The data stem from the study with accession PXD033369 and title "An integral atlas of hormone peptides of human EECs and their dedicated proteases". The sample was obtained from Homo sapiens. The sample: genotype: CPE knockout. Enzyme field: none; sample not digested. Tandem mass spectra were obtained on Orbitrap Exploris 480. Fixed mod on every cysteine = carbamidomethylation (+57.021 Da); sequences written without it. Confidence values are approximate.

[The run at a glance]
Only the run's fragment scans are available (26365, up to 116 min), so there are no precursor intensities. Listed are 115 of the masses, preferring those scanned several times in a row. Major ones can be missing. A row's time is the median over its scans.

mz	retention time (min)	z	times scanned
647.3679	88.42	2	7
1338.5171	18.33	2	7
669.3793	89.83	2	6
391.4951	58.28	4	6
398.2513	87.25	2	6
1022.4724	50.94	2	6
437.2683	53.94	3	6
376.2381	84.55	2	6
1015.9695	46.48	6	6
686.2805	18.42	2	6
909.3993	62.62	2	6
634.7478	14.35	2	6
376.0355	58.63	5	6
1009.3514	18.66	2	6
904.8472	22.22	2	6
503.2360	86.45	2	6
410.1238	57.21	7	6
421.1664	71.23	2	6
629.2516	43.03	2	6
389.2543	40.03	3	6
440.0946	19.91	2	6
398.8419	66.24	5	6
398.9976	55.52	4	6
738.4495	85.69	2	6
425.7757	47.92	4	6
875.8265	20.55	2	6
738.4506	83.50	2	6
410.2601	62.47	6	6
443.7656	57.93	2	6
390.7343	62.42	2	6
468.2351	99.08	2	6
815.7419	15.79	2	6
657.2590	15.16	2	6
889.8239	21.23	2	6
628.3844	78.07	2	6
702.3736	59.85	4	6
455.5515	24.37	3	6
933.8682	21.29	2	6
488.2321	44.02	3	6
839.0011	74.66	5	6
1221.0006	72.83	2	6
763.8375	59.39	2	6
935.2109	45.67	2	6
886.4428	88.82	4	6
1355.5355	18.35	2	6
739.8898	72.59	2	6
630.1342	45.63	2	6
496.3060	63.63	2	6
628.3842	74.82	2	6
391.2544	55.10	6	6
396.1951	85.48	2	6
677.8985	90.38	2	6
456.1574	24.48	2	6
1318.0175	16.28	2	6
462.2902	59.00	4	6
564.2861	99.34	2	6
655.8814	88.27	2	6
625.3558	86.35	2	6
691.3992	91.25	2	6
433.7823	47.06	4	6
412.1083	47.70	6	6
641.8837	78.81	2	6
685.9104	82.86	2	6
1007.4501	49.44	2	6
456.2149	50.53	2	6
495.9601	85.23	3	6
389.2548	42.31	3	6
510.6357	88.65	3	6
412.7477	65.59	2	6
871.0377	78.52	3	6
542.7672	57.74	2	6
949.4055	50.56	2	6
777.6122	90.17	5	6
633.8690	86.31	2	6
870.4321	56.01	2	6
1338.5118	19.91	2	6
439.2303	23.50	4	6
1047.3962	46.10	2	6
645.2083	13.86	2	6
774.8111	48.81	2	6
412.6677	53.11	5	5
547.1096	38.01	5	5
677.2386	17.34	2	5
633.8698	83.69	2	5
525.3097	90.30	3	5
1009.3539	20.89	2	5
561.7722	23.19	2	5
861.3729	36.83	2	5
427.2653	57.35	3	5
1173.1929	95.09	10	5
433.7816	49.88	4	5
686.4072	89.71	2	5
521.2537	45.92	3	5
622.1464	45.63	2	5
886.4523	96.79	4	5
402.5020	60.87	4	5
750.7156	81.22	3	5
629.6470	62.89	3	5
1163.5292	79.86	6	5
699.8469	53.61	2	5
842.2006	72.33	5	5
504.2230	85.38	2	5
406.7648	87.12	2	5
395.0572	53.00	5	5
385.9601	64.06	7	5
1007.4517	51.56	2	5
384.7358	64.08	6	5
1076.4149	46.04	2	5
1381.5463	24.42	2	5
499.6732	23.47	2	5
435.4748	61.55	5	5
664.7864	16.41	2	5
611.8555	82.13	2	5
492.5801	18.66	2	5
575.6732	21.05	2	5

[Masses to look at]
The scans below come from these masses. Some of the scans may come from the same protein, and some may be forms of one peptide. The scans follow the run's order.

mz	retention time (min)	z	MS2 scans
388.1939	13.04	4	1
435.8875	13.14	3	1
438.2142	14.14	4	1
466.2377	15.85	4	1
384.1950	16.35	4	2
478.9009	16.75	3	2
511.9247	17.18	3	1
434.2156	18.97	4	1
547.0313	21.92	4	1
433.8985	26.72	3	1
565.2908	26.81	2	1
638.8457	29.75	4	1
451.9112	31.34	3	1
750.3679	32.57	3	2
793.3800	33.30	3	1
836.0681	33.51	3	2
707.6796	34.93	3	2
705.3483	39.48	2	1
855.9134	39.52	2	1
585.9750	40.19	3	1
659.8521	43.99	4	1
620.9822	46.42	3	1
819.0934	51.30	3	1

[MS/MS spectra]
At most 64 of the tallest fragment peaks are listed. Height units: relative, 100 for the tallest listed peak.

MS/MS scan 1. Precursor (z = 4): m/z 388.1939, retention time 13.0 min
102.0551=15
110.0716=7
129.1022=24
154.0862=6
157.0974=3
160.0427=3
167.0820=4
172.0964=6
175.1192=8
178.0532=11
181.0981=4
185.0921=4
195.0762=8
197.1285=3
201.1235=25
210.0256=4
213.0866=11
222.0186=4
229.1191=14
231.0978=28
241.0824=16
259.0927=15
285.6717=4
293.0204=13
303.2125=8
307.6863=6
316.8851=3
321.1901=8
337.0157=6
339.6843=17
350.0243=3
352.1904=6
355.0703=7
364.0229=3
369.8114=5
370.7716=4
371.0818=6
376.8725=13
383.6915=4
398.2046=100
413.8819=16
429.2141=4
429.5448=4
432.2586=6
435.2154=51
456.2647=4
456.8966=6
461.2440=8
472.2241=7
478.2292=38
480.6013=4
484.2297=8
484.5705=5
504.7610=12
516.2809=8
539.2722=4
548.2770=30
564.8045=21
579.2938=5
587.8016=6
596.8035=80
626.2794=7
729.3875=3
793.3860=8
Rank 1: VEEPSSKDVM[Oxidation]EKR (confidence 0.99)
Annotation:
175.12,y1
303.21,y2
432.26,y3
579.29,y4
339.68,y5²⁺
793.39,y6
461.24,y7²⁺
504.76,y8²⁺
548.28,y9²⁺
596.80,y10²⁺
398.20,y10³⁺
484.23,y12³⁺
229.12,b2
307.69,y5-CH4SO²⁺
729.39,y6-CH4SO
516.28,y9-CH4SO²⁺
539.27,y9-H2O²⁺
564.80,y10-CH4SO²⁺
587.80,y10-H2O²⁺
201.12,a2
383.69,p-H2O⁴⁺
157.10,internal-PS-CO
167.08,internal-PS-H2O
185.09,internal-PS
231.10,internal-EE-CO
241.08,internal-EE-H2O
259.09,internal-EE
102.06,Imm-E

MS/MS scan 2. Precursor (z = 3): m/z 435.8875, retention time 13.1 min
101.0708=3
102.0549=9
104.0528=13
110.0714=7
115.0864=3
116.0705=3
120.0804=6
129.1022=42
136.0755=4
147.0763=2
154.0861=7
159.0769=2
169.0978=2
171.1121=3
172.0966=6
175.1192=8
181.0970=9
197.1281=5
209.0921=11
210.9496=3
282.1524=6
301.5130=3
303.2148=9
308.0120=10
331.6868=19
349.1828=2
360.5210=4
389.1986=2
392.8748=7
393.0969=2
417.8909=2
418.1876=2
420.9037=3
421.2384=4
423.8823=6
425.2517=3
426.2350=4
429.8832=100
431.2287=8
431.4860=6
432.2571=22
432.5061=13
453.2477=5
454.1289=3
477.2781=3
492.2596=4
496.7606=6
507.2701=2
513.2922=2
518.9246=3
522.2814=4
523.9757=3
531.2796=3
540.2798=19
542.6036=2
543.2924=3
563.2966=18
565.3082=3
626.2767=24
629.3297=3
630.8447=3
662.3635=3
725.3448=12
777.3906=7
Against scan 1, this peptide measures about 244.11 Da lighter. Shared peaks include that scan's y1, y2 and y3.
Rank 1: EPSSKDVMEKR (confidence 0.99)
Annotation:
175.12,y1
303.21,y2
432.26,y3
563.30,y4
282.15,y4²⁺
662.36,y5
331.69,y5²⁺
777.39,y6
389.20,y6²⁺
453.25,y7²⁺
496.76,y8²⁺
540.28,y9²⁺
360.52,y9³⁺
392.87,y10³⁺
531.28,y9-H2O²⁺
209.09,b2-H2O
626.28,b6-H2O
725.34,b7-H2O
102.05,a1
429.88,p-H2O³⁺
104.05,Imm-M

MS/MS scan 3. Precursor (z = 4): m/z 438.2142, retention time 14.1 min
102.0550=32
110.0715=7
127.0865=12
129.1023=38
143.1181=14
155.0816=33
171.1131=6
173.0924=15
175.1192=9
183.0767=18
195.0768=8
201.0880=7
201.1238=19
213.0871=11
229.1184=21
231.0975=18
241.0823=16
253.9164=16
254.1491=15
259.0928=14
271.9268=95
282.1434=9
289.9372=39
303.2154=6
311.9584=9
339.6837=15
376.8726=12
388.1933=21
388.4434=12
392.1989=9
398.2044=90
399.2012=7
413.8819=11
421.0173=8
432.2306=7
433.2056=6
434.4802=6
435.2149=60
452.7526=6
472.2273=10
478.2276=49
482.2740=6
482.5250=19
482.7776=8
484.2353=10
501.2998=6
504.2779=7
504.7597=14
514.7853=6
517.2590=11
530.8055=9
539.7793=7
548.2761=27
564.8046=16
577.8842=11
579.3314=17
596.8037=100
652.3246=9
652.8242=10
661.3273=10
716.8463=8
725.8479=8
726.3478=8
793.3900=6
Compared with scan 1, this peptide measures about 200.08 Da heavier. Shared peaks include scan 1's y2, y5²⁺, y6, y8²⁺, y9²⁺, y10²⁺, y10³⁺ and y12³⁺.
Rank 1: EAVEEPSSKDVM[Oxidation]EKR (confidence 0.99)
Annotation:
175.12,y1
303.22,y2
339.68,y5²⁺
793.39,y6
504.76,y8²⁺
548.28,y9²⁺
596.80,y10²⁺
398.20,y10³⁺
661.33,y11²⁺
725.85,y12²⁺
484.24,y12³⁺
517.26,y13³⁺
201.09,b2
388.19,y6-H2O²⁺
564.80,y10-CH4SO²⁺
652.32,y11-H2O²⁺
716.85,y12-H2O²⁺
183.08,b2-H2O
282.14,b3-H2O
102.06,a1
173.09,a2
652.82,y11-H2O²⁺ isotope
726.35,y12²⁺ isotope

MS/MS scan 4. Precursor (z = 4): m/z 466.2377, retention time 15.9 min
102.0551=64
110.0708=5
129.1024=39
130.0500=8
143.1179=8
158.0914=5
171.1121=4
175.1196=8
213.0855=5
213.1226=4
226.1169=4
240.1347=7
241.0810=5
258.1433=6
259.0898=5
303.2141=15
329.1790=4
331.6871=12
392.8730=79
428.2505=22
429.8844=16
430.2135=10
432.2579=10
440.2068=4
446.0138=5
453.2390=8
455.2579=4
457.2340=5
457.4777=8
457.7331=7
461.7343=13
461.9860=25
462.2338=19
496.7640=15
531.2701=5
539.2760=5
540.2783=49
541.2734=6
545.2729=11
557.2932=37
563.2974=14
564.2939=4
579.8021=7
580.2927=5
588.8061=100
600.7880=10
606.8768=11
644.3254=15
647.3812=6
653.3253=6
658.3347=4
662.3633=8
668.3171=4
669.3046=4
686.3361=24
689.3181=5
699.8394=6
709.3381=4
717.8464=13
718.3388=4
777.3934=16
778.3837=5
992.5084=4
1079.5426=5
Against scan 2, the neutral mass is about 556.28 Da heavier. The peaks in common include scan 2's y3, y4, y5, y5²⁺, y6, y8²⁺, y9²⁺ and y10³⁺.
Rank 1: KEAVEEPSSKDVMEKR (confidence 0.99)
Annotation:
175.12,y1
303.21,y2
432.26,y3
563.30,y4
662.36,y5
331.69,y5²⁺
777.39,y6
992.51,y8
496.76,y8²⁺
1079.54,y9
540.28,y9²⁺
588.81,y10²⁺
392.87,y10³⁺
653.33,y11²⁺
717.85,y12²⁺
258.14,b2
329.18,b3
428.25,b4
557.29,b5
686.34,b6
600.79,b11²⁺
158.09,y1-NH3
531.27,y9-H2O²⁺
579.80,y10-H2O²⁺
580.29,y10-NH3²⁺
644.33,y11-H2O²⁺
709.34,y12-NH3²⁺
240.13,b2-H2O
539.28,b5-H2O
668.32,b6-H2O
669.30,b6-NH3
461.73,p-H2O⁴⁺
461.99,p-NH3⁴⁺
143.12,internal-AV-CO
171.11,internal-AV
102.06,Imm-E
462.23,p-NH3⁴⁺ isotope

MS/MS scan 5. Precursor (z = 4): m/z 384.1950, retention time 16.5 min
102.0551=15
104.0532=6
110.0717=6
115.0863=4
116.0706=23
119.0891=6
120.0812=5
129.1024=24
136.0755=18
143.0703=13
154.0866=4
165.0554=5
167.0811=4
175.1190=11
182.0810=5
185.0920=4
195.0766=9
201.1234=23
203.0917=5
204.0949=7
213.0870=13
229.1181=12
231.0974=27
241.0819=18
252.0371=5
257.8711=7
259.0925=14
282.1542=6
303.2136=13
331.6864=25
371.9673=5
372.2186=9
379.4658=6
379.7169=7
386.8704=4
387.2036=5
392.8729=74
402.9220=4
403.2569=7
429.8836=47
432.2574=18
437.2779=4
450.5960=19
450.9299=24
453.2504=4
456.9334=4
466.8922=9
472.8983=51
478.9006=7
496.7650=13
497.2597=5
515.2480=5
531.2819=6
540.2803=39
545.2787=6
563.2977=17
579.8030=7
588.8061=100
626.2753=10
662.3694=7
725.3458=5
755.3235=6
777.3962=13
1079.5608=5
Compared with scan 1, the neutral mass is about 16.00 Da lighter. Recurring here: scan 1's b2, y1, y2 and y3. Moved by the same mass, divided by the ion's charge: scan 1's y4 to 563.30, y5²⁺ to 331.69, y6 to 777.40, y7²⁺ to 453.25, y8²⁺ to 496.77.
Rank 1: VEEPSSKDVMEKR (confidence 0.99)
Annotation:
175.12,y1
303.21,y2
432.26,y3
563.30,y4
282.15,y4²⁺
662.37,y5
331.69,y5²⁺
777.40,y6
453.25,y7²⁺
496.77,y8²⁺
1079.56,y9
540.28,y9²⁺
588.81,y10²⁺
392.87,y10³⁺
478.90,y12³⁺
229.12,b2
545.28,y4-H2O
531.28,y9-H2O²⁺
579.80,y10-H2O²⁺
201.12,a2
167.08,internal-PS-H2O
185.09,internal-PS
231.10,internal-EE-CO
241.08,internal-EE-H2O
259.09,internal-EE
515.25,internal-PSSKD
102.06,Imm-E
104.05,Imm-M

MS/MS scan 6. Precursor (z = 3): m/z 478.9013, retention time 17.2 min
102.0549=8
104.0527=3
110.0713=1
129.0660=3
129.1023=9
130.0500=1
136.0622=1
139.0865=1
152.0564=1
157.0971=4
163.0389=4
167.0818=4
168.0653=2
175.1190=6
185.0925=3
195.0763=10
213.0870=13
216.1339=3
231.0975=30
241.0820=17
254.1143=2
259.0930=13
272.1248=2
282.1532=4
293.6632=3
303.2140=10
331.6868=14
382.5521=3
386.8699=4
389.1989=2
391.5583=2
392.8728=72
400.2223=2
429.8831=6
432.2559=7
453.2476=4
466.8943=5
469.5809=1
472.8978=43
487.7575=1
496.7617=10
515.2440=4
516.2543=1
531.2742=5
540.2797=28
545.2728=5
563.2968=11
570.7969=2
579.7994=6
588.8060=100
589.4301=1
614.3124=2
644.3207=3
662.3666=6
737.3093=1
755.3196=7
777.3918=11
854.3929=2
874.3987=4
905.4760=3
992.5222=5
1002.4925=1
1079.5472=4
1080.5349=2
Relative to scan 5, this peptide measures about 99.07 Da lighter. The peaks in common include scan 5's y5²⁺, y6, y7²⁺, y8²⁺, y9, y9²⁺, y10²⁺ and y10³⁺.
Rank 1: EEPSSKDVMEKR (confidence 0.99)
Annotation:
175.12,y1
303.21,y2
432.26,y3
563.30,y4
282.15,y4²⁺
662.37,y5
331.69,y5²⁺
777.39,y6
389.20,y6²⁺
453.25,y7²⁺
992.52,y8
496.76,y8²⁺
1079.55,y9
540.28,y9²⁺
588.81,y10²⁺
392.87,y10³⁺
259.09,b2
487.76,y8-H2O²⁺
531.27,y9-H2O²⁺
579.80,y10-H2O²⁺
644.32,y11-H2O²⁺
241.08,b2-H2O
755.32,b7-H2O
854.39,b8-H2O
102.05,a1
231.10,a2
472.90,p-H2O³⁺
157.10,internal-PS-CO
167.08,internal-PS-H2O
185.09,internal-PS
216.13,internal-SK
254.11,internal-PSS-H2O
272.12,internal-PSS
400.22,internal-PSSK
515.24,internal-PSSKD
614.31,internal-PSSKDV
104.05,Imm-M

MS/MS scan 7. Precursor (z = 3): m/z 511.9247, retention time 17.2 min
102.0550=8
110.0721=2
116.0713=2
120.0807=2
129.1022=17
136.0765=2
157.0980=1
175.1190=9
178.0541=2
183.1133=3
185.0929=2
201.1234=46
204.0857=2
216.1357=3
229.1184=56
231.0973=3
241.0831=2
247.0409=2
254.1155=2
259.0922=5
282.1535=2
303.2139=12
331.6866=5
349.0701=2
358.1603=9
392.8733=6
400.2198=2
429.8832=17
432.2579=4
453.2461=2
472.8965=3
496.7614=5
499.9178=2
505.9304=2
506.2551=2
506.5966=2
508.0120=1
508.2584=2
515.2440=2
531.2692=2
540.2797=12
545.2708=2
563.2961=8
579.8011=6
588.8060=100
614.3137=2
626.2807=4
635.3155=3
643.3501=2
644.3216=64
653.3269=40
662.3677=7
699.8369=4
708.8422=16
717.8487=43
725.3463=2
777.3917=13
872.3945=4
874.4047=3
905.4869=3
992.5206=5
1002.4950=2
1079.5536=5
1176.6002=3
Same neutral mass as scan 5, in a different charge state. The peaks in common include scan 5's y5²⁺, y6, y7²⁺, y8²⁺, y9, y9²⁺, y10²⁺ and y10³⁺.
Rank 1: VEEPSSKDVMEKR (confidence 0.99)
Annotation:
175.12,y1
303.21,y2
432.26,y3
563.30,y4
282.15,y4²⁺
662.37,y5
331.69,y5²⁺
777.39,y6
905.49,y7
453.25,y7²⁺
992.52,y8
496.76,y8²⁺
1079.55,y9
540.28,y9²⁺
1176.60,y10
588.81,y10²⁺
392.87,y10³⁺
653.33,y11²⁺
717.85,y12²⁺
229.12,b2
358.16,b3
872.39,b8
531.27,y9-H2O²⁺
579.80,y10-H2O²⁺
644.32,y11-H2O²⁺
708.84,y12-H2O²⁺
201.12,a2
157.10,internal-PS-CO
185.09,internal-PS
216.14,internal-SK
231.10,internal-EE-CO
241.08,internal-EE-H2O
259.09,internal-EE
400.22,internal-PSSK
515.24,internal-PSSKD
614.31,internal-PSSKDV
102.06,Imm-E

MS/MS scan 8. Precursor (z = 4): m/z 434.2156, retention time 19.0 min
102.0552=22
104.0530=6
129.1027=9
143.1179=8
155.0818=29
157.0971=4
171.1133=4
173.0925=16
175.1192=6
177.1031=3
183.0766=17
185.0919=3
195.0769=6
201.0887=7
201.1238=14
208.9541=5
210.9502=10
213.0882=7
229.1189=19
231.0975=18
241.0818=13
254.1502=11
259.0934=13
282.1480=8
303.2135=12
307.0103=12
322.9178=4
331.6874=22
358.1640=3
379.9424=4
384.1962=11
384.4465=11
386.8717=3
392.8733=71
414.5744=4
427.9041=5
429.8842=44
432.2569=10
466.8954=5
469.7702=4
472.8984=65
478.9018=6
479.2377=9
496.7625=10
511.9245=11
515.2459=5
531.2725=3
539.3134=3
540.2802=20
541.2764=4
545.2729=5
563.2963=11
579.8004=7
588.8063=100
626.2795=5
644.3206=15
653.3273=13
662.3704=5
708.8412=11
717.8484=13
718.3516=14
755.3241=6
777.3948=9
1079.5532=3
Compared with scan 3, this peptide measures about 15.99 Da lighter. The peaks in common include scan 3's b2, y1 and y2. Shifted by that mass, divided by the ion's charge: scan 3's y5²⁺ to 331.69, y6 to 777.39, y8²⁺ to 496.76, y9²⁺ to 540.28, y10²⁺ to 588.81.
Rank 1: EAVEEPSSKDVMEKR (confidence 0.99)
Annotation:
175.12,y1
303.21,y2
432.26,y3
563.30,y4
662.37,y5
331.69,y5²⁺
777.39,y6
496.76,y8²⁺
1079.55,y9
540.28,y9²⁺
588.81,y10²⁺
392.87,y10³⁺
653.33,y11²⁺
717.85,y12²⁺
478.90,y12³⁺
511.92,y13³⁺
384.20,y13⁴⁺
201.09,b2
531.27,y9-H2O²⁺
579.80,y10-H2O²⁺
644.32,y11-H2O²⁺
708.84,y12-H2O²⁺
183.08,b2-H2O
102.06,a1
173.09,a2
143.12,internal-AV-CO
157.10,internal-PS-CO
171.11,internal-AV
185.09,internal-PS
201.12,internal-VE-CO
229.12,internal-VE
231.10,internal-EE-CO
241.08,internal-EE-H2O
259.09,internal-EE
358.16,internal-VEE
515.25,internal-PSSKD
104.05,Imm-M
384.45,y13⁴⁺ isotope
479.24,y12³⁺ isotope
718.35,y12²⁺ isotope

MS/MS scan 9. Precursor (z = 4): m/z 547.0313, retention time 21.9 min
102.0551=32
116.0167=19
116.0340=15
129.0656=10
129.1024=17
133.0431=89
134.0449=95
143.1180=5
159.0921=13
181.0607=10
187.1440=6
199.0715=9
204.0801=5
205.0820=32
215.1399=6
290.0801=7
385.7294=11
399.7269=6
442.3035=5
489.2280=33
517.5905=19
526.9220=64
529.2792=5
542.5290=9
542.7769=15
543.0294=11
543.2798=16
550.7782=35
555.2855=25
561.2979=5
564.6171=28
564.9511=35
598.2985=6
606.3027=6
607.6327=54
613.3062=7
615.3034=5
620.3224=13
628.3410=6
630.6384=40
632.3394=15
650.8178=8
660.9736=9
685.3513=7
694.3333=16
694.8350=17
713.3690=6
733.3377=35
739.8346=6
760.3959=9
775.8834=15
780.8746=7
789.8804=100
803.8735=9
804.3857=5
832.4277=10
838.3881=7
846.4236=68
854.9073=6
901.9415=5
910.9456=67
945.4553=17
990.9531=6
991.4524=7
Rank 1: VDREKGLSAEPGWQAKREE (confidence 0.99)
Annotation:
561.30,y4
632.34,y5
760.40,y6
550.78,y9²⁺
615.30,y10²⁺
650.82,y11²⁺
694.33,y12²⁺
628.34,b5
685.35,b6
399.73,b7²⁺
543.28,b10²⁺
620.32,b12²⁺
713.37,b13²⁺
606.30,y10-H2O²⁺
804.39,b15-NH3²⁺
542.53,p-H2O⁴⁺
542.78,p-NH3⁴⁺
102.06,Imm-E
159.09,Imm-W
543.03,p-NH3⁴⁺ isotope
694.84,y12²⁺ isotope

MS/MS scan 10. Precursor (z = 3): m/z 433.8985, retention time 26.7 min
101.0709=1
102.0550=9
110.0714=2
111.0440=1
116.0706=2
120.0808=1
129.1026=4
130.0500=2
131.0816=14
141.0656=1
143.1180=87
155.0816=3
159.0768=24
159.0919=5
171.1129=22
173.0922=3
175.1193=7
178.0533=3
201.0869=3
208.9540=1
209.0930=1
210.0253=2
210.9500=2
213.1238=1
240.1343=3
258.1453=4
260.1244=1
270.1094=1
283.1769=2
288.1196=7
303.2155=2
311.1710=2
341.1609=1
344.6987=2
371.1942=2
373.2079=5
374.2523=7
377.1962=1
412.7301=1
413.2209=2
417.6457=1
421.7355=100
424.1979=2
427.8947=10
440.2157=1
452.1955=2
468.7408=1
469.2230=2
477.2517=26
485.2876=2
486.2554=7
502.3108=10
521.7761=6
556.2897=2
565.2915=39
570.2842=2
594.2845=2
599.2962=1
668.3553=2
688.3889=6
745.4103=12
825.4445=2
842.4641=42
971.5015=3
Rank 1: GLSAEPGWQAKR (confidence 0.99)
Annotation:
175.12,y1
303.22,y2
374.25,y3
502.31,y4
688.39,y5
344.70,y5²⁺
745.41,y6
373.21,y6²⁺
842.46,y7
421.74,y7²⁺
971.50,y8
486.26,y8²⁺
521.78,y9²⁺
565.29,y10²⁺
377.20,y10³⁺
171.11,b2
258.15,b3
485.29,y4-NH3
825.44,y7-NH3
413.22,y7-NH3²⁺
477.25,y8-H2O²⁺
556.29,y10-H2O²⁺
240.13,b3-H2O
311.17,b4-H2O
440.22,b5-H2O
594.28,b7-H2O
143.12,a2
427.89,p-H2O³⁺
131.08,internal-SA-CO
141.07,internal-SA-H2O
155.08,internal-PG
159.08,internal-SA
173.09,internal-AE-CO
201.09,internal-AE
270.11,internal-SAE-H2O
288.12,internal-SAE
341.16,internal-PGW
469.22,internal-PGWQ
668.36,internal-PGWQAK
101.07,Imm-Q
102.06,Imm-E
159.09,Imm-W

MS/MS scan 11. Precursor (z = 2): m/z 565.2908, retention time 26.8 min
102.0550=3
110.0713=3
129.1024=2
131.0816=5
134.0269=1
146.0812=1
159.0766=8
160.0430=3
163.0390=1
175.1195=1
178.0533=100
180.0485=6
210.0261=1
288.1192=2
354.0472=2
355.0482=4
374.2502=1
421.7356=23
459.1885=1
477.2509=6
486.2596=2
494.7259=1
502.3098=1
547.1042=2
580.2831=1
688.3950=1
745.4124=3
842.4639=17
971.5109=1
Relative to scan 10, the neutral mass is about 170.11 Da lighter. Recurring here: scan 10's y3, y4, y5, y6, y7, y7²⁺, y8 and y8²⁺.
Rank 1: SAEPGWQAKR (confidence 0.99)
Annotation:
175.12,y1
374.25,y3
502.31,y4
688.40,y5
745.41,y6
842.46,y7
421.74,y7²⁺
971.51,y8
486.26,y8²⁺
159.08,b2
288.12,b3
477.25,y8-H2O²⁺
131.08,a2
102.06,Imm-E

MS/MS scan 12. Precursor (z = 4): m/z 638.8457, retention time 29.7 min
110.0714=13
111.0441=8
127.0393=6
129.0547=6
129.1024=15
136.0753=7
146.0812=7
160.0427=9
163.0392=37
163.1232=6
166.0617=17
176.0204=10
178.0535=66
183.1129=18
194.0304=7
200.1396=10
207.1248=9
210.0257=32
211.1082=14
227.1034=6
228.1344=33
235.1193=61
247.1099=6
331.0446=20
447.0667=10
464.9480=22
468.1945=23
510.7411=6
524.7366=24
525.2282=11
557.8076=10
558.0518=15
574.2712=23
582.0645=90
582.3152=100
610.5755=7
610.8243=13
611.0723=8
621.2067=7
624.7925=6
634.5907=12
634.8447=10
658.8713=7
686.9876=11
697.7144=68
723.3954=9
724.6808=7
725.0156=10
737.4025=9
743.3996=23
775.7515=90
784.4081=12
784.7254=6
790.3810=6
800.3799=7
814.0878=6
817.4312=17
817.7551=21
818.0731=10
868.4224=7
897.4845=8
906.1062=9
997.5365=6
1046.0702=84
Rank 1: LNPHPSLGYKEIRKGESRSEALA (confidence 0.90)
Annotation:
658.87,y12²⁺
723.40,y13²⁺
897.48,y16²⁺
997.54,y18²⁺
1046.07,y19²⁺
697.71,y19³⁺
743.40,y20³⁺
775.75,y21³⁺
582.06,y21⁴⁺
610.58,y22⁴⁺
228.13,b2
211.11,b2-NH3
200.14,a2
634.59,p-NH3⁴⁺
110.07,Imm-H
136.08,Imm-Y
582.32,y21⁴⁺ isotope
610.82,y22⁴⁺ isotope
611.07,y22⁴⁺ 2nd isotope
634.84,p-NH3⁴⁺ isotope

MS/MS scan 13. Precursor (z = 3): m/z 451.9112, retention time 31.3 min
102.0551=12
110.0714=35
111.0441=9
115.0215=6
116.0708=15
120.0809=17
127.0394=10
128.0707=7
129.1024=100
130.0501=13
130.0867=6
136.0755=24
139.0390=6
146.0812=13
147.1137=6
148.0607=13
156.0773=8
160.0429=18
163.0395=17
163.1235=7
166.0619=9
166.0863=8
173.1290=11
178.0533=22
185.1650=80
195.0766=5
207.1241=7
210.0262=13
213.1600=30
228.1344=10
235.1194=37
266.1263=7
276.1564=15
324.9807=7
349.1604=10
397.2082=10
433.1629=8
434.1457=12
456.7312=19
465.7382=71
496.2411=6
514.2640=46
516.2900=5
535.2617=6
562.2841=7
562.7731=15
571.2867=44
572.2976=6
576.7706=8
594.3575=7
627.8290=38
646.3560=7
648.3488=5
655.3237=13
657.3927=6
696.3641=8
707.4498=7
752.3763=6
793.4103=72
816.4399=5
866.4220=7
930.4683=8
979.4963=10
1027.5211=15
Rank 1: VLNPHPSLGYKE (confidence 0.99)
Annotation:
148.06,y1
276.16,y2
496.24,y4
696.36,y6
793.41,y7
397.21,y7²⁺
930.47,y8
465.74,y8²⁺
1027.52,y9
514.26,y9²⁺
571.29,y10²⁺
627.83,y11²⁺
213.16,b2
130.05,y1-H2O
456.73,y8-H2O²⁺
562.28,y10-H2O²⁺
562.77,y10-NH3²⁺
185.17,a2
207.12,internal-PH-CO
228.13,internal-LN
235.12,internal-PH
349.16,internal-NPH
646.36,internal-PSLGYK
102.06,Imm-E
110.07,Imm-H
136.08,Imm-Y

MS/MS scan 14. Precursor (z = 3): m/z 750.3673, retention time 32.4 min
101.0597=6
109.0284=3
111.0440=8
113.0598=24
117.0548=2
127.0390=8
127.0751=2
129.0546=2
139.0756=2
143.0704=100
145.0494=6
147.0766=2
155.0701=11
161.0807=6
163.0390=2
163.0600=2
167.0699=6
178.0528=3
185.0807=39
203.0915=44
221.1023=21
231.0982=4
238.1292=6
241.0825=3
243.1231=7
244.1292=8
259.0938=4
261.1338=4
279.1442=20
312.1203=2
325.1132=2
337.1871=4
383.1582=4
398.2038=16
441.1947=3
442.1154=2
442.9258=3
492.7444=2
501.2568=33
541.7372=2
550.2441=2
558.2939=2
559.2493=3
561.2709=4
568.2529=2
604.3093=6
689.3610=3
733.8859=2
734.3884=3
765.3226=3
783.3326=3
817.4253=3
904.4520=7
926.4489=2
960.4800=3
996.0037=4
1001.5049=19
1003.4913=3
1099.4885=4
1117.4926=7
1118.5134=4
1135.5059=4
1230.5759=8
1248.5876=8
Rank 1: EEATNTHPPASLPSQKYPGPQ (confidence 0.99)
Annotation:
147.08,y1
244.13,y2
398.20,y4
561.27,y5
689.36,y6
817.43,y7
904.45,y8
1001.50,y9
501.26,y9²⁺
733.89,y14²⁺
960.48,y18²⁺
996.00,y19²⁺
259.09,b2
783.33,b7
1135.51,b11
568.25,b11²⁺
1248.59,b12
926.45,b17²⁺
1003.49,b19²⁺
492.74,y9-NH3²⁺
241.08,b2-H2O
312.12,b3-H2O
765.32,b7-H2O
383.16,b7-H2O²⁺
1117.49,b11-H2O
559.25,b11-H2O²⁺
1230.58,b12-H2O
231.10,a2
604.31,internal-PSQKY
734.39,y14²⁺ isotope

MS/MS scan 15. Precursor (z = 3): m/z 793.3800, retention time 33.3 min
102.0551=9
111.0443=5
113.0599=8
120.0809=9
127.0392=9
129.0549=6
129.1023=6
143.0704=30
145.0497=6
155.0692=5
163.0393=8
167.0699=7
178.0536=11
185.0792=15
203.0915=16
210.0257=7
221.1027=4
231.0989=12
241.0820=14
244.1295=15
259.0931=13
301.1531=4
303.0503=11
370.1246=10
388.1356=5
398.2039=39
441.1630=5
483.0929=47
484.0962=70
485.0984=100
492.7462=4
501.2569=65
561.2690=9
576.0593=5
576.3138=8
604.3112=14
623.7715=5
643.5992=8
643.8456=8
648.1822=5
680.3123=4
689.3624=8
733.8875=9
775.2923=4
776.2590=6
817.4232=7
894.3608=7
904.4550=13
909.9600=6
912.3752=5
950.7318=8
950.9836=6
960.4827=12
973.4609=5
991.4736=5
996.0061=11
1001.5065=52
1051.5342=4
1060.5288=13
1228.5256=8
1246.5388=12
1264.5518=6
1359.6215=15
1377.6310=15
Compared with scan 14, the neutral mass is about 129.04 Da heavier. The peaks in common include that scan's y6, y7, y8, y9, y9²⁺, y14²⁺, y18²⁺ and y19²⁺. Moved by the same mass: that scan's b7 to 912.38 (b8 here), b11 to 1264.55 (b12 here), b12 to 1377.63 (b13 here).
Rank 1: EEEATNTHPPASLPSQKYPGPQ (confidence 0.99)
Annotation:
244.13,y2
301.15,y3
398.20,y4
561.27,y5
689.36,y6
817.42,y7
904.46,y8
1001.51,y9
501.26,y9²⁺
733.89,y14²⁺
909.96,y17²⁺
960.48,y18²⁺
996.01,y19²⁺
1060.53,y20²⁺
259.09,b2
388.14,b3
912.38,b8
1264.55,b12
1377.63,b13
492.75,y9-NH3²⁺
241.08,b2-H2O
370.12,b3-H2O
441.16,b4-H2O
894.36,b8-H2O
1246.54,b12-H2O
623.77,b12-H2O²⁺
1359.62,b13-H2O
680.31,b13-H2O²⁺
102.06,a1
231.10,a2
604.31,internal-PSQKY

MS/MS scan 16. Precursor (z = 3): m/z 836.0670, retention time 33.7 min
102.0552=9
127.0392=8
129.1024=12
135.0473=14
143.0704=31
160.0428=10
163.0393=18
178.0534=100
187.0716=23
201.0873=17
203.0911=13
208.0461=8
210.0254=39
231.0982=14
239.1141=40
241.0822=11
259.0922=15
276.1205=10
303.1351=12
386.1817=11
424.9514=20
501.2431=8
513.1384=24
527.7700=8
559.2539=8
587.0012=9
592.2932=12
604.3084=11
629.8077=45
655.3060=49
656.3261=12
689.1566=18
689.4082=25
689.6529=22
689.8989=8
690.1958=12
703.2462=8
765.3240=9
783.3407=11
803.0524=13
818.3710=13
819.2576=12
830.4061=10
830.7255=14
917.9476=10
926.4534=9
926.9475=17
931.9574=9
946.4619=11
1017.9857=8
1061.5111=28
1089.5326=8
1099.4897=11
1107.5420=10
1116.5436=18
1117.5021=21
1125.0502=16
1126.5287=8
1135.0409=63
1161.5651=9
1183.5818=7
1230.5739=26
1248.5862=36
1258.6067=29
Relative to scan 14, the neutral mass is about 257.10 Da heavier. Shared peaks include that scan's b2, b7, b12 and b17²⁺. Shifted by that mass: scan 14's y4 to 655.31 (y7 here), y5 to 818.37 (y8 here), y6 to 946.46 (y9 here), y8 to 1161.57 (y11 here), y9 to 1258.61 (y12 here).
Rank 1: EEATNTHPPASLPSQKYPGPQAEG (confidence 0.90)
Annotation:
276.12,y3
655.31,y7
818.37,y8
946.46,y9
1161.57,y11
1258.61,y12
629.81,y12²⁺
259.09,b2
783.34,b7
1248.59,b12
926.45,b17²⁺
187.07,y2-H2O
241.08,b2-H2O
765.32,b7-H2O
1117.50,b11-H2O
559.25,b11-H2O²⁺
1230.57,b12-H2O
917.95,b17-NH3²⁺
1107.54,b21-NH3²⁺
102.06,a1
231.10,a2
830.41,p-NH3³⁺
604.31,internal-PSQKY
926.95,b17²⁺ isotope

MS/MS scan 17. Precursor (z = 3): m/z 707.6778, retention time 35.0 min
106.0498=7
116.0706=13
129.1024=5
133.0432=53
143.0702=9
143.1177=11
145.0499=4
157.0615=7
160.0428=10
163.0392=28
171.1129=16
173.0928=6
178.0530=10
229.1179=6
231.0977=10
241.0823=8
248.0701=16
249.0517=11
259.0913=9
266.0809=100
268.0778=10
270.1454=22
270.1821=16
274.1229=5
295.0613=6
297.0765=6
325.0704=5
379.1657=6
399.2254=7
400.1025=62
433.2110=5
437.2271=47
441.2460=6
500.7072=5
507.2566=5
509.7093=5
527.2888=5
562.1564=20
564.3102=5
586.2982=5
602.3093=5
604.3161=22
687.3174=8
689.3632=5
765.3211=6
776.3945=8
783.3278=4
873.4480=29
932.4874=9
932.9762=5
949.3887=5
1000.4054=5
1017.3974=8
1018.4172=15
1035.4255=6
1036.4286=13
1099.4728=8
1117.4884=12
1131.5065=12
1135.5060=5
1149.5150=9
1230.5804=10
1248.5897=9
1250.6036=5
Relative to scan 14, this peptide measures about 128.07 Da lighter. Recurring here: scan 14's b2, b7, b11 and b12. Shifted by that mass, divided by the ion's charge: scan 14's y5 to 433.21 (y4 here), y7 to 689.36 (y6 here), y8 to 776.39 (y7 here), y9 to 873.45 (y8 here), y9²⁺ to 437.23 (y8²⁺ here).
Rank 1: EEATNTHPPASLPSQKYPGP (confidence 0.99)
Annotation:
116.07,y1
173.09,y2
270.15,y3
433.21,y4
689.36,y6
776.39,y7
873.45,y8
437.23,y8²⁺
259.09,b2
783.33,b7
1135.51,b11
1248.59,b12
241.08,b2-H2O
765.32,b7-H2O
1117.49,b11-H2O
1230.58,b12-H2O
231.10,a2
441.25,internal-PSQK
507.26,internal-SQKY
Likely interfering peptide: GIVEQCCTSICS, 2+, precursor 707.29. Ions: y1 106.05, b2 171.11, y2 266.08, b3 270.18, y3 379.17, b4 399.23, b6 687.32, b9 1035.43

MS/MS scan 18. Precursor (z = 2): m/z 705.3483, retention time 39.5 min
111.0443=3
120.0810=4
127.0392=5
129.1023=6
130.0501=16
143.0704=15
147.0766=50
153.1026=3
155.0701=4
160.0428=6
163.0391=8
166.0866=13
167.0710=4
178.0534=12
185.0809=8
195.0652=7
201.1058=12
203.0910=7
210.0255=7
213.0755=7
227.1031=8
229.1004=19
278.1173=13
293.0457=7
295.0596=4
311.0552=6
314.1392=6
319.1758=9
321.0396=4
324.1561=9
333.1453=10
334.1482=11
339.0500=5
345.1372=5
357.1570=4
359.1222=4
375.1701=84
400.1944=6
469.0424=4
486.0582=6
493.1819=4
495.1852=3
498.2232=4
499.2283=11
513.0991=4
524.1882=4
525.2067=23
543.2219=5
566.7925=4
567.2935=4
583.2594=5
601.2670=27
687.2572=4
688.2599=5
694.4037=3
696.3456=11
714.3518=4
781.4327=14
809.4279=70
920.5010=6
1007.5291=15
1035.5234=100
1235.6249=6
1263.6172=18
Rank 1: DGARPQALPEPMQ (confidence 0.99)
Annotation:
147.08,y1
278.12,y2
375.17,y3
601.27,y5
714.35,y6
400.19,b4
696.35,b7
809.43,b8
1035.52,b10
566.79,b11²⁺
1263.62,b12
130.05,y1-NH3
357.16,y3-H2O
583.26,y5-H2O
781.43,a8
1007.53,a10
1235.62,a12
201.11,internal-PM-CO
227.10,internal-PE
229.10,internal-PM
324.16,internal-PEP
567.29,b11²⁺ isotope

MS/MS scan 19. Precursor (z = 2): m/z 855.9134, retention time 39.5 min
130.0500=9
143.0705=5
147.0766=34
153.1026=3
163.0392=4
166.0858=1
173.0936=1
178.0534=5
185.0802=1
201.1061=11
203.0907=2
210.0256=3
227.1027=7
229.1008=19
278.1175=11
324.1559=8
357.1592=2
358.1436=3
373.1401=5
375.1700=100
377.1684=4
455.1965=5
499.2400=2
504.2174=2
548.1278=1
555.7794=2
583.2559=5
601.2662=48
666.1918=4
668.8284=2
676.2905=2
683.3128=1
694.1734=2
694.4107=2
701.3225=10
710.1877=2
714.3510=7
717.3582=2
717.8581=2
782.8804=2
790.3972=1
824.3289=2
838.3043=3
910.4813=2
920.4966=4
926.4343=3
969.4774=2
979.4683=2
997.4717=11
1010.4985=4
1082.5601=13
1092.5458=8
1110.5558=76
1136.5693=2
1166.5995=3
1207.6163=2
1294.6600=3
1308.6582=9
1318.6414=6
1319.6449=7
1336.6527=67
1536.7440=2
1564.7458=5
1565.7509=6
Relative to scan 18, the neutral mass is about 301.13 Da heavier. Shared peaks include that scan's y1, y2, y3, y5 and y6. Shifted by that mass, divided by the ion's charge: that scan's b4 to 701.32 (b7 here), b7 to 997.47 (b10 here), b8 to 1110.56 (b11 here), b10 to 1336.65 (b13 here), b11²⁺ to 717.36 (b14²⁺ here).
Rank 1: EATDGARPQALPEPMQ (confidence 0.99)
Annotation:
147.08,y1
278.12,y2
375.17,y3
504.22,y4
601.27,y5
714.35,y6
1010.50,y9
1166.60,y10
1294.66,y12
701.32,b7
926.43,b9
997.47,b10
499.24,b10²⁺
1110.56,b11
555.78,b11²⁺
1207.62,b12
1336.65,b13
668.83,b13²⁺
717.36,b14²⁺
1564.75,b15
782.88,b15²⁺
130.05,y1-NH3
357.16,y3-H2O
358.14,y3-NH3
583.26,y5-H2O
683.31,b7-H2O
979.47,b10-H2O
1092.55,b11-H2O
1318.64,b13-H2O
173.09,a2
969.48,a10
1082.56,a11
1308.66,a13
1536.74,a15
201.11,internal-PM-CO
227.10,internal-PE
229.10,internal-PM
324.16,internal-PEP
455.20,internal-PEPM
717.86,b14²⁺ isotope
1319.64,b13-H2O isotope
1565.75,b15 isotope

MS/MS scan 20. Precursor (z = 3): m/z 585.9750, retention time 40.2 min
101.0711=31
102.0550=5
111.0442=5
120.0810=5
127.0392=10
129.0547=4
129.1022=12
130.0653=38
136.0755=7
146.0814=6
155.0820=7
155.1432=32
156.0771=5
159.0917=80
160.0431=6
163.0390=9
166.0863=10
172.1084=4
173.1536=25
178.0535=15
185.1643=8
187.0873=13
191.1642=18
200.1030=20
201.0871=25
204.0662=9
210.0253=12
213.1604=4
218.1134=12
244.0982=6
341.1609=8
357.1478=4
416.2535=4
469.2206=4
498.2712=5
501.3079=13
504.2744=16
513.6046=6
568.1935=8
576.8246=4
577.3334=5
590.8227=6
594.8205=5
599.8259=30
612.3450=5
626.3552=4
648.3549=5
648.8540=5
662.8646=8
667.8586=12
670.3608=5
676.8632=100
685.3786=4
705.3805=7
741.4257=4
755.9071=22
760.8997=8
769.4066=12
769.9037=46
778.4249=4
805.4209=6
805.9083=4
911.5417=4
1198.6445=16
Rank 1: LVDREKGLSAEPGWQA (confidence 0.90)
Annotation:
218.11,y2
213.16,b2
741.43,b6
1198.64,b11
599.83,b11²⁺
648.35,b12²⁺
676.86,b13²⁺
769.90,b14²⁺
200.10,y2-H2O
201.09,y2-NH3
590.82,b11-H2O²⁺
667.86,b13-H2O²⁺
760.90,b14-H2O²⁺
185.16,a2
155.08,internal-PG
341.16,internal-PGW
469.22,internal-PGWQ
101.07,Imm-Q
102.06,Imm-E
159.09,Imm-W
648.85,b12²⁺ isotope

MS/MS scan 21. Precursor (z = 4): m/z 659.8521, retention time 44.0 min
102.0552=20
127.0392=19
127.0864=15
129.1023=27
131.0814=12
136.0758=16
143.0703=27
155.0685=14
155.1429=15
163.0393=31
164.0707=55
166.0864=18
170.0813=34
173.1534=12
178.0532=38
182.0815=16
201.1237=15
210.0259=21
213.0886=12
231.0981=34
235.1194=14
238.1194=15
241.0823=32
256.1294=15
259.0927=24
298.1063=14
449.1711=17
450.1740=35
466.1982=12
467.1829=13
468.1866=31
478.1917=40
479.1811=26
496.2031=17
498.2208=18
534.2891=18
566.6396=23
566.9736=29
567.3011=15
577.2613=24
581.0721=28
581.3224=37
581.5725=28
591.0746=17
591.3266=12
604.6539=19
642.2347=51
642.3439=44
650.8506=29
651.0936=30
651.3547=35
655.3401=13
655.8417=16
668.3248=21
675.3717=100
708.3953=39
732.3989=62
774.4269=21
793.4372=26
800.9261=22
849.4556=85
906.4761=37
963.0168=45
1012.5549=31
Rank 1: EEGPTVVLNPHPSLGYKEIRKGES (confidence 0.90)
Annotation:
732.40,y13²⁺
800.93,y14²⁺
534.29,y14³⁺
849.46,y15²⁺
566.64,y15³⁺
906.48,y16²⁺
604.65,y16³⁺
963.02,y17²⁺
642.34,y17³⁺
1012.55,y18²⁺
675.37,y18³⁺
708.40,y19³⁺
774.43,y21³⁺
581.07,y21⁴⁺
793.44,y22³⁺
259.09,b2
241.08,b2-H2O
298.11,b3-H2O
496.20,b5-H2O
102.06,a1
231.10,a2
201.12,internal-TV
235.12,internal-PH
238.12,internal-GPT-H2O
256.13,internal-GPT
136.08,Imm-Y
566.97,y15³⁺ isotope
581.32,y21⁴⁺ isotope
581.57,y21⁴⁺ 2nd isotope

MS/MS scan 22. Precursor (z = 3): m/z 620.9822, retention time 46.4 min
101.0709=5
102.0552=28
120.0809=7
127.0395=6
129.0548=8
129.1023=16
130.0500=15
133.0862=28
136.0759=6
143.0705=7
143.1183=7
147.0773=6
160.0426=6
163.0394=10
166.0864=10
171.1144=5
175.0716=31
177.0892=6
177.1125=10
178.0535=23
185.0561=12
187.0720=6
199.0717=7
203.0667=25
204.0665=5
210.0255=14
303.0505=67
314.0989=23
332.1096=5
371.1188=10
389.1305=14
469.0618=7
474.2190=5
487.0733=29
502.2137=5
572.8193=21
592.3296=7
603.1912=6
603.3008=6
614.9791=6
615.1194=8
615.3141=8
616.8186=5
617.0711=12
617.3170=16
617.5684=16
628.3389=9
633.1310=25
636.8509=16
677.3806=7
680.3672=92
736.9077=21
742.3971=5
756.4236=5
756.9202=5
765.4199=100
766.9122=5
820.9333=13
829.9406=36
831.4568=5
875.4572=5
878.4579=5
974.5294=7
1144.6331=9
Rank 1: DSEGLSQGLVDREKGLSA (confidence 0.99)
Annotation:
177.09,y2
875.46,y8
974.53,y9
1144.63,y11
572.82,y11²⁺
636.85,y12²⁺
680.37,y13²⁺
736.91,y14²⁺
765.42,y15²⁺
829.94,y16²⁺
203.07,b2
332.11,b3
389.13,b4
502.21,b5
628.34,y12-NH3²⁺
820.93,y16-H2O²⁺
185.06,b2-H2O
314.10,b3-H2O
371.12,b4-H2O
175.07,a2
474.22,a5
614.98,p-H2O³⁺
143.12,internal-GL-CO
171.11,internal-GL
187.07,internal-EG
101.07,Imm-Q
102.06,Imm-E
615.31,p-H2O³⁺ isotope

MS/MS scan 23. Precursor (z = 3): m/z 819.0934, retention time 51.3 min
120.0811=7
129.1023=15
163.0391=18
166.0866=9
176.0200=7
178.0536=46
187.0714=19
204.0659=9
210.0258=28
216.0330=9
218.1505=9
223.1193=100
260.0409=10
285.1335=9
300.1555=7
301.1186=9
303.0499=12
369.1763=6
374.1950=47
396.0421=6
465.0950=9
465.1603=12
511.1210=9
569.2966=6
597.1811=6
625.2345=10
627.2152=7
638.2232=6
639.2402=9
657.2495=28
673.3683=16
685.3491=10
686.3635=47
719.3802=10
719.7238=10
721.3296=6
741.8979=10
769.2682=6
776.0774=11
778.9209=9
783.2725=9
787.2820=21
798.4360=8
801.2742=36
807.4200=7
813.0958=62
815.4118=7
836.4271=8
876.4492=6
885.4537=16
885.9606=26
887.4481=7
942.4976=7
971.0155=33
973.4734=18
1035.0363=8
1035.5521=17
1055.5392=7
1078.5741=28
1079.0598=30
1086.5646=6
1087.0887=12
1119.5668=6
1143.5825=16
Rank 1: EGLSQGLVDREKGLSAEPGWQAK (confidence 0.99)
Annotation:
218.15,y2
686.36,y6
815.41,y7
973.47,y9
1086.56,y10
1143.58,y11
778.92,y14²⁺
836.43,y15²⁺
885.96,y16²⁺
942.50,y17²⁺
971.02,y18²⁺
1035.04,y19²⁺
1078.57,y20²⁺
719.38,y20³⁺
776.08,y22³⁺
187.07,b2
300.16,b3
685.35,b7
1055.54,b10
741.90,b14²⁺
885.45,b17²⁺
1119.57,b21²⁺
129.10,y1-H2O
369.18,b4-H2O
876.45,b17-H2O²⁺
813.10,p-H2O³⁺

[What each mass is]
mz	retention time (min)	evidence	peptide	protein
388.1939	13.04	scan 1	VEEPSSKDVM[Oxidation]EKR	CHGA
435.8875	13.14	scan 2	EPSSKDVMEKR	CHGA
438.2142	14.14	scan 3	EAVEEPSSKDVM[Oxidation]EKR	CHGA
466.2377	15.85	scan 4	KEAVEEPSSKDVMEKR	CHGA
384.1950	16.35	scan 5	VEEPSSKDVMEKR	CHGA
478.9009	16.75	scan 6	EEPSSKDVMEKR	CHGA
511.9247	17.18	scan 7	VEEPSSKDVMEKR	CHGA
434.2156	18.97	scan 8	EAVEEPSSKDVMEKR	CHGA
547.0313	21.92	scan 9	VDREKGLSAEPGWQAKREE	CHGA
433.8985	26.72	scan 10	GLSAEPGWQAKR	CHGA
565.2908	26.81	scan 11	SAEPGWQAKR	CHGA
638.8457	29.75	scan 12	LNPHPSLGYKEIRKGESRSEALA	CHGA
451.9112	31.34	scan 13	VLNPHPSLGYKE	CHGA
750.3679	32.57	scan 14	EEATNTHPPASLPSQKYPGPQ	CHGA
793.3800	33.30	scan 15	EEEATNTHPPASLPSQKYPGPQ	CHGA
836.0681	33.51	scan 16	EEATNTHPPASLPSQKYPGPQAEG	CHGA
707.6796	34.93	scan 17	EEATNTHPPASLPSQKYPGP	CHGA
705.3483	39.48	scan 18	DGARPQALPEPMQ	CHGA
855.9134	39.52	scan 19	EATDGARPQALPEPMQ	CHGA
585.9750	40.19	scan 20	LVDREKGLSAEPGWQA	CHGA
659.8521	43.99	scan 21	EEGPTVVLNPHPSLGYKEIRKGES	CHGA
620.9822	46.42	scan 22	DSEGLSQGLVDREKGLSA	CHGA
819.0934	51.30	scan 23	EGLSQGLVDREKGLSAEPGWQAK	CHGA

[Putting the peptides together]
- Scans 1, 2, 3, 4, 5, 6, 7, 8, 9, 10, 11, 12, 13, 14, 15, 16, 17, 18, 19, 20, 21, 22 and 23: 20 peptides of Chromogranin-A (CHGA, P10645). These scans cover residues 118-133, 144-159, 177-229 and 247-276 of its 457 residues.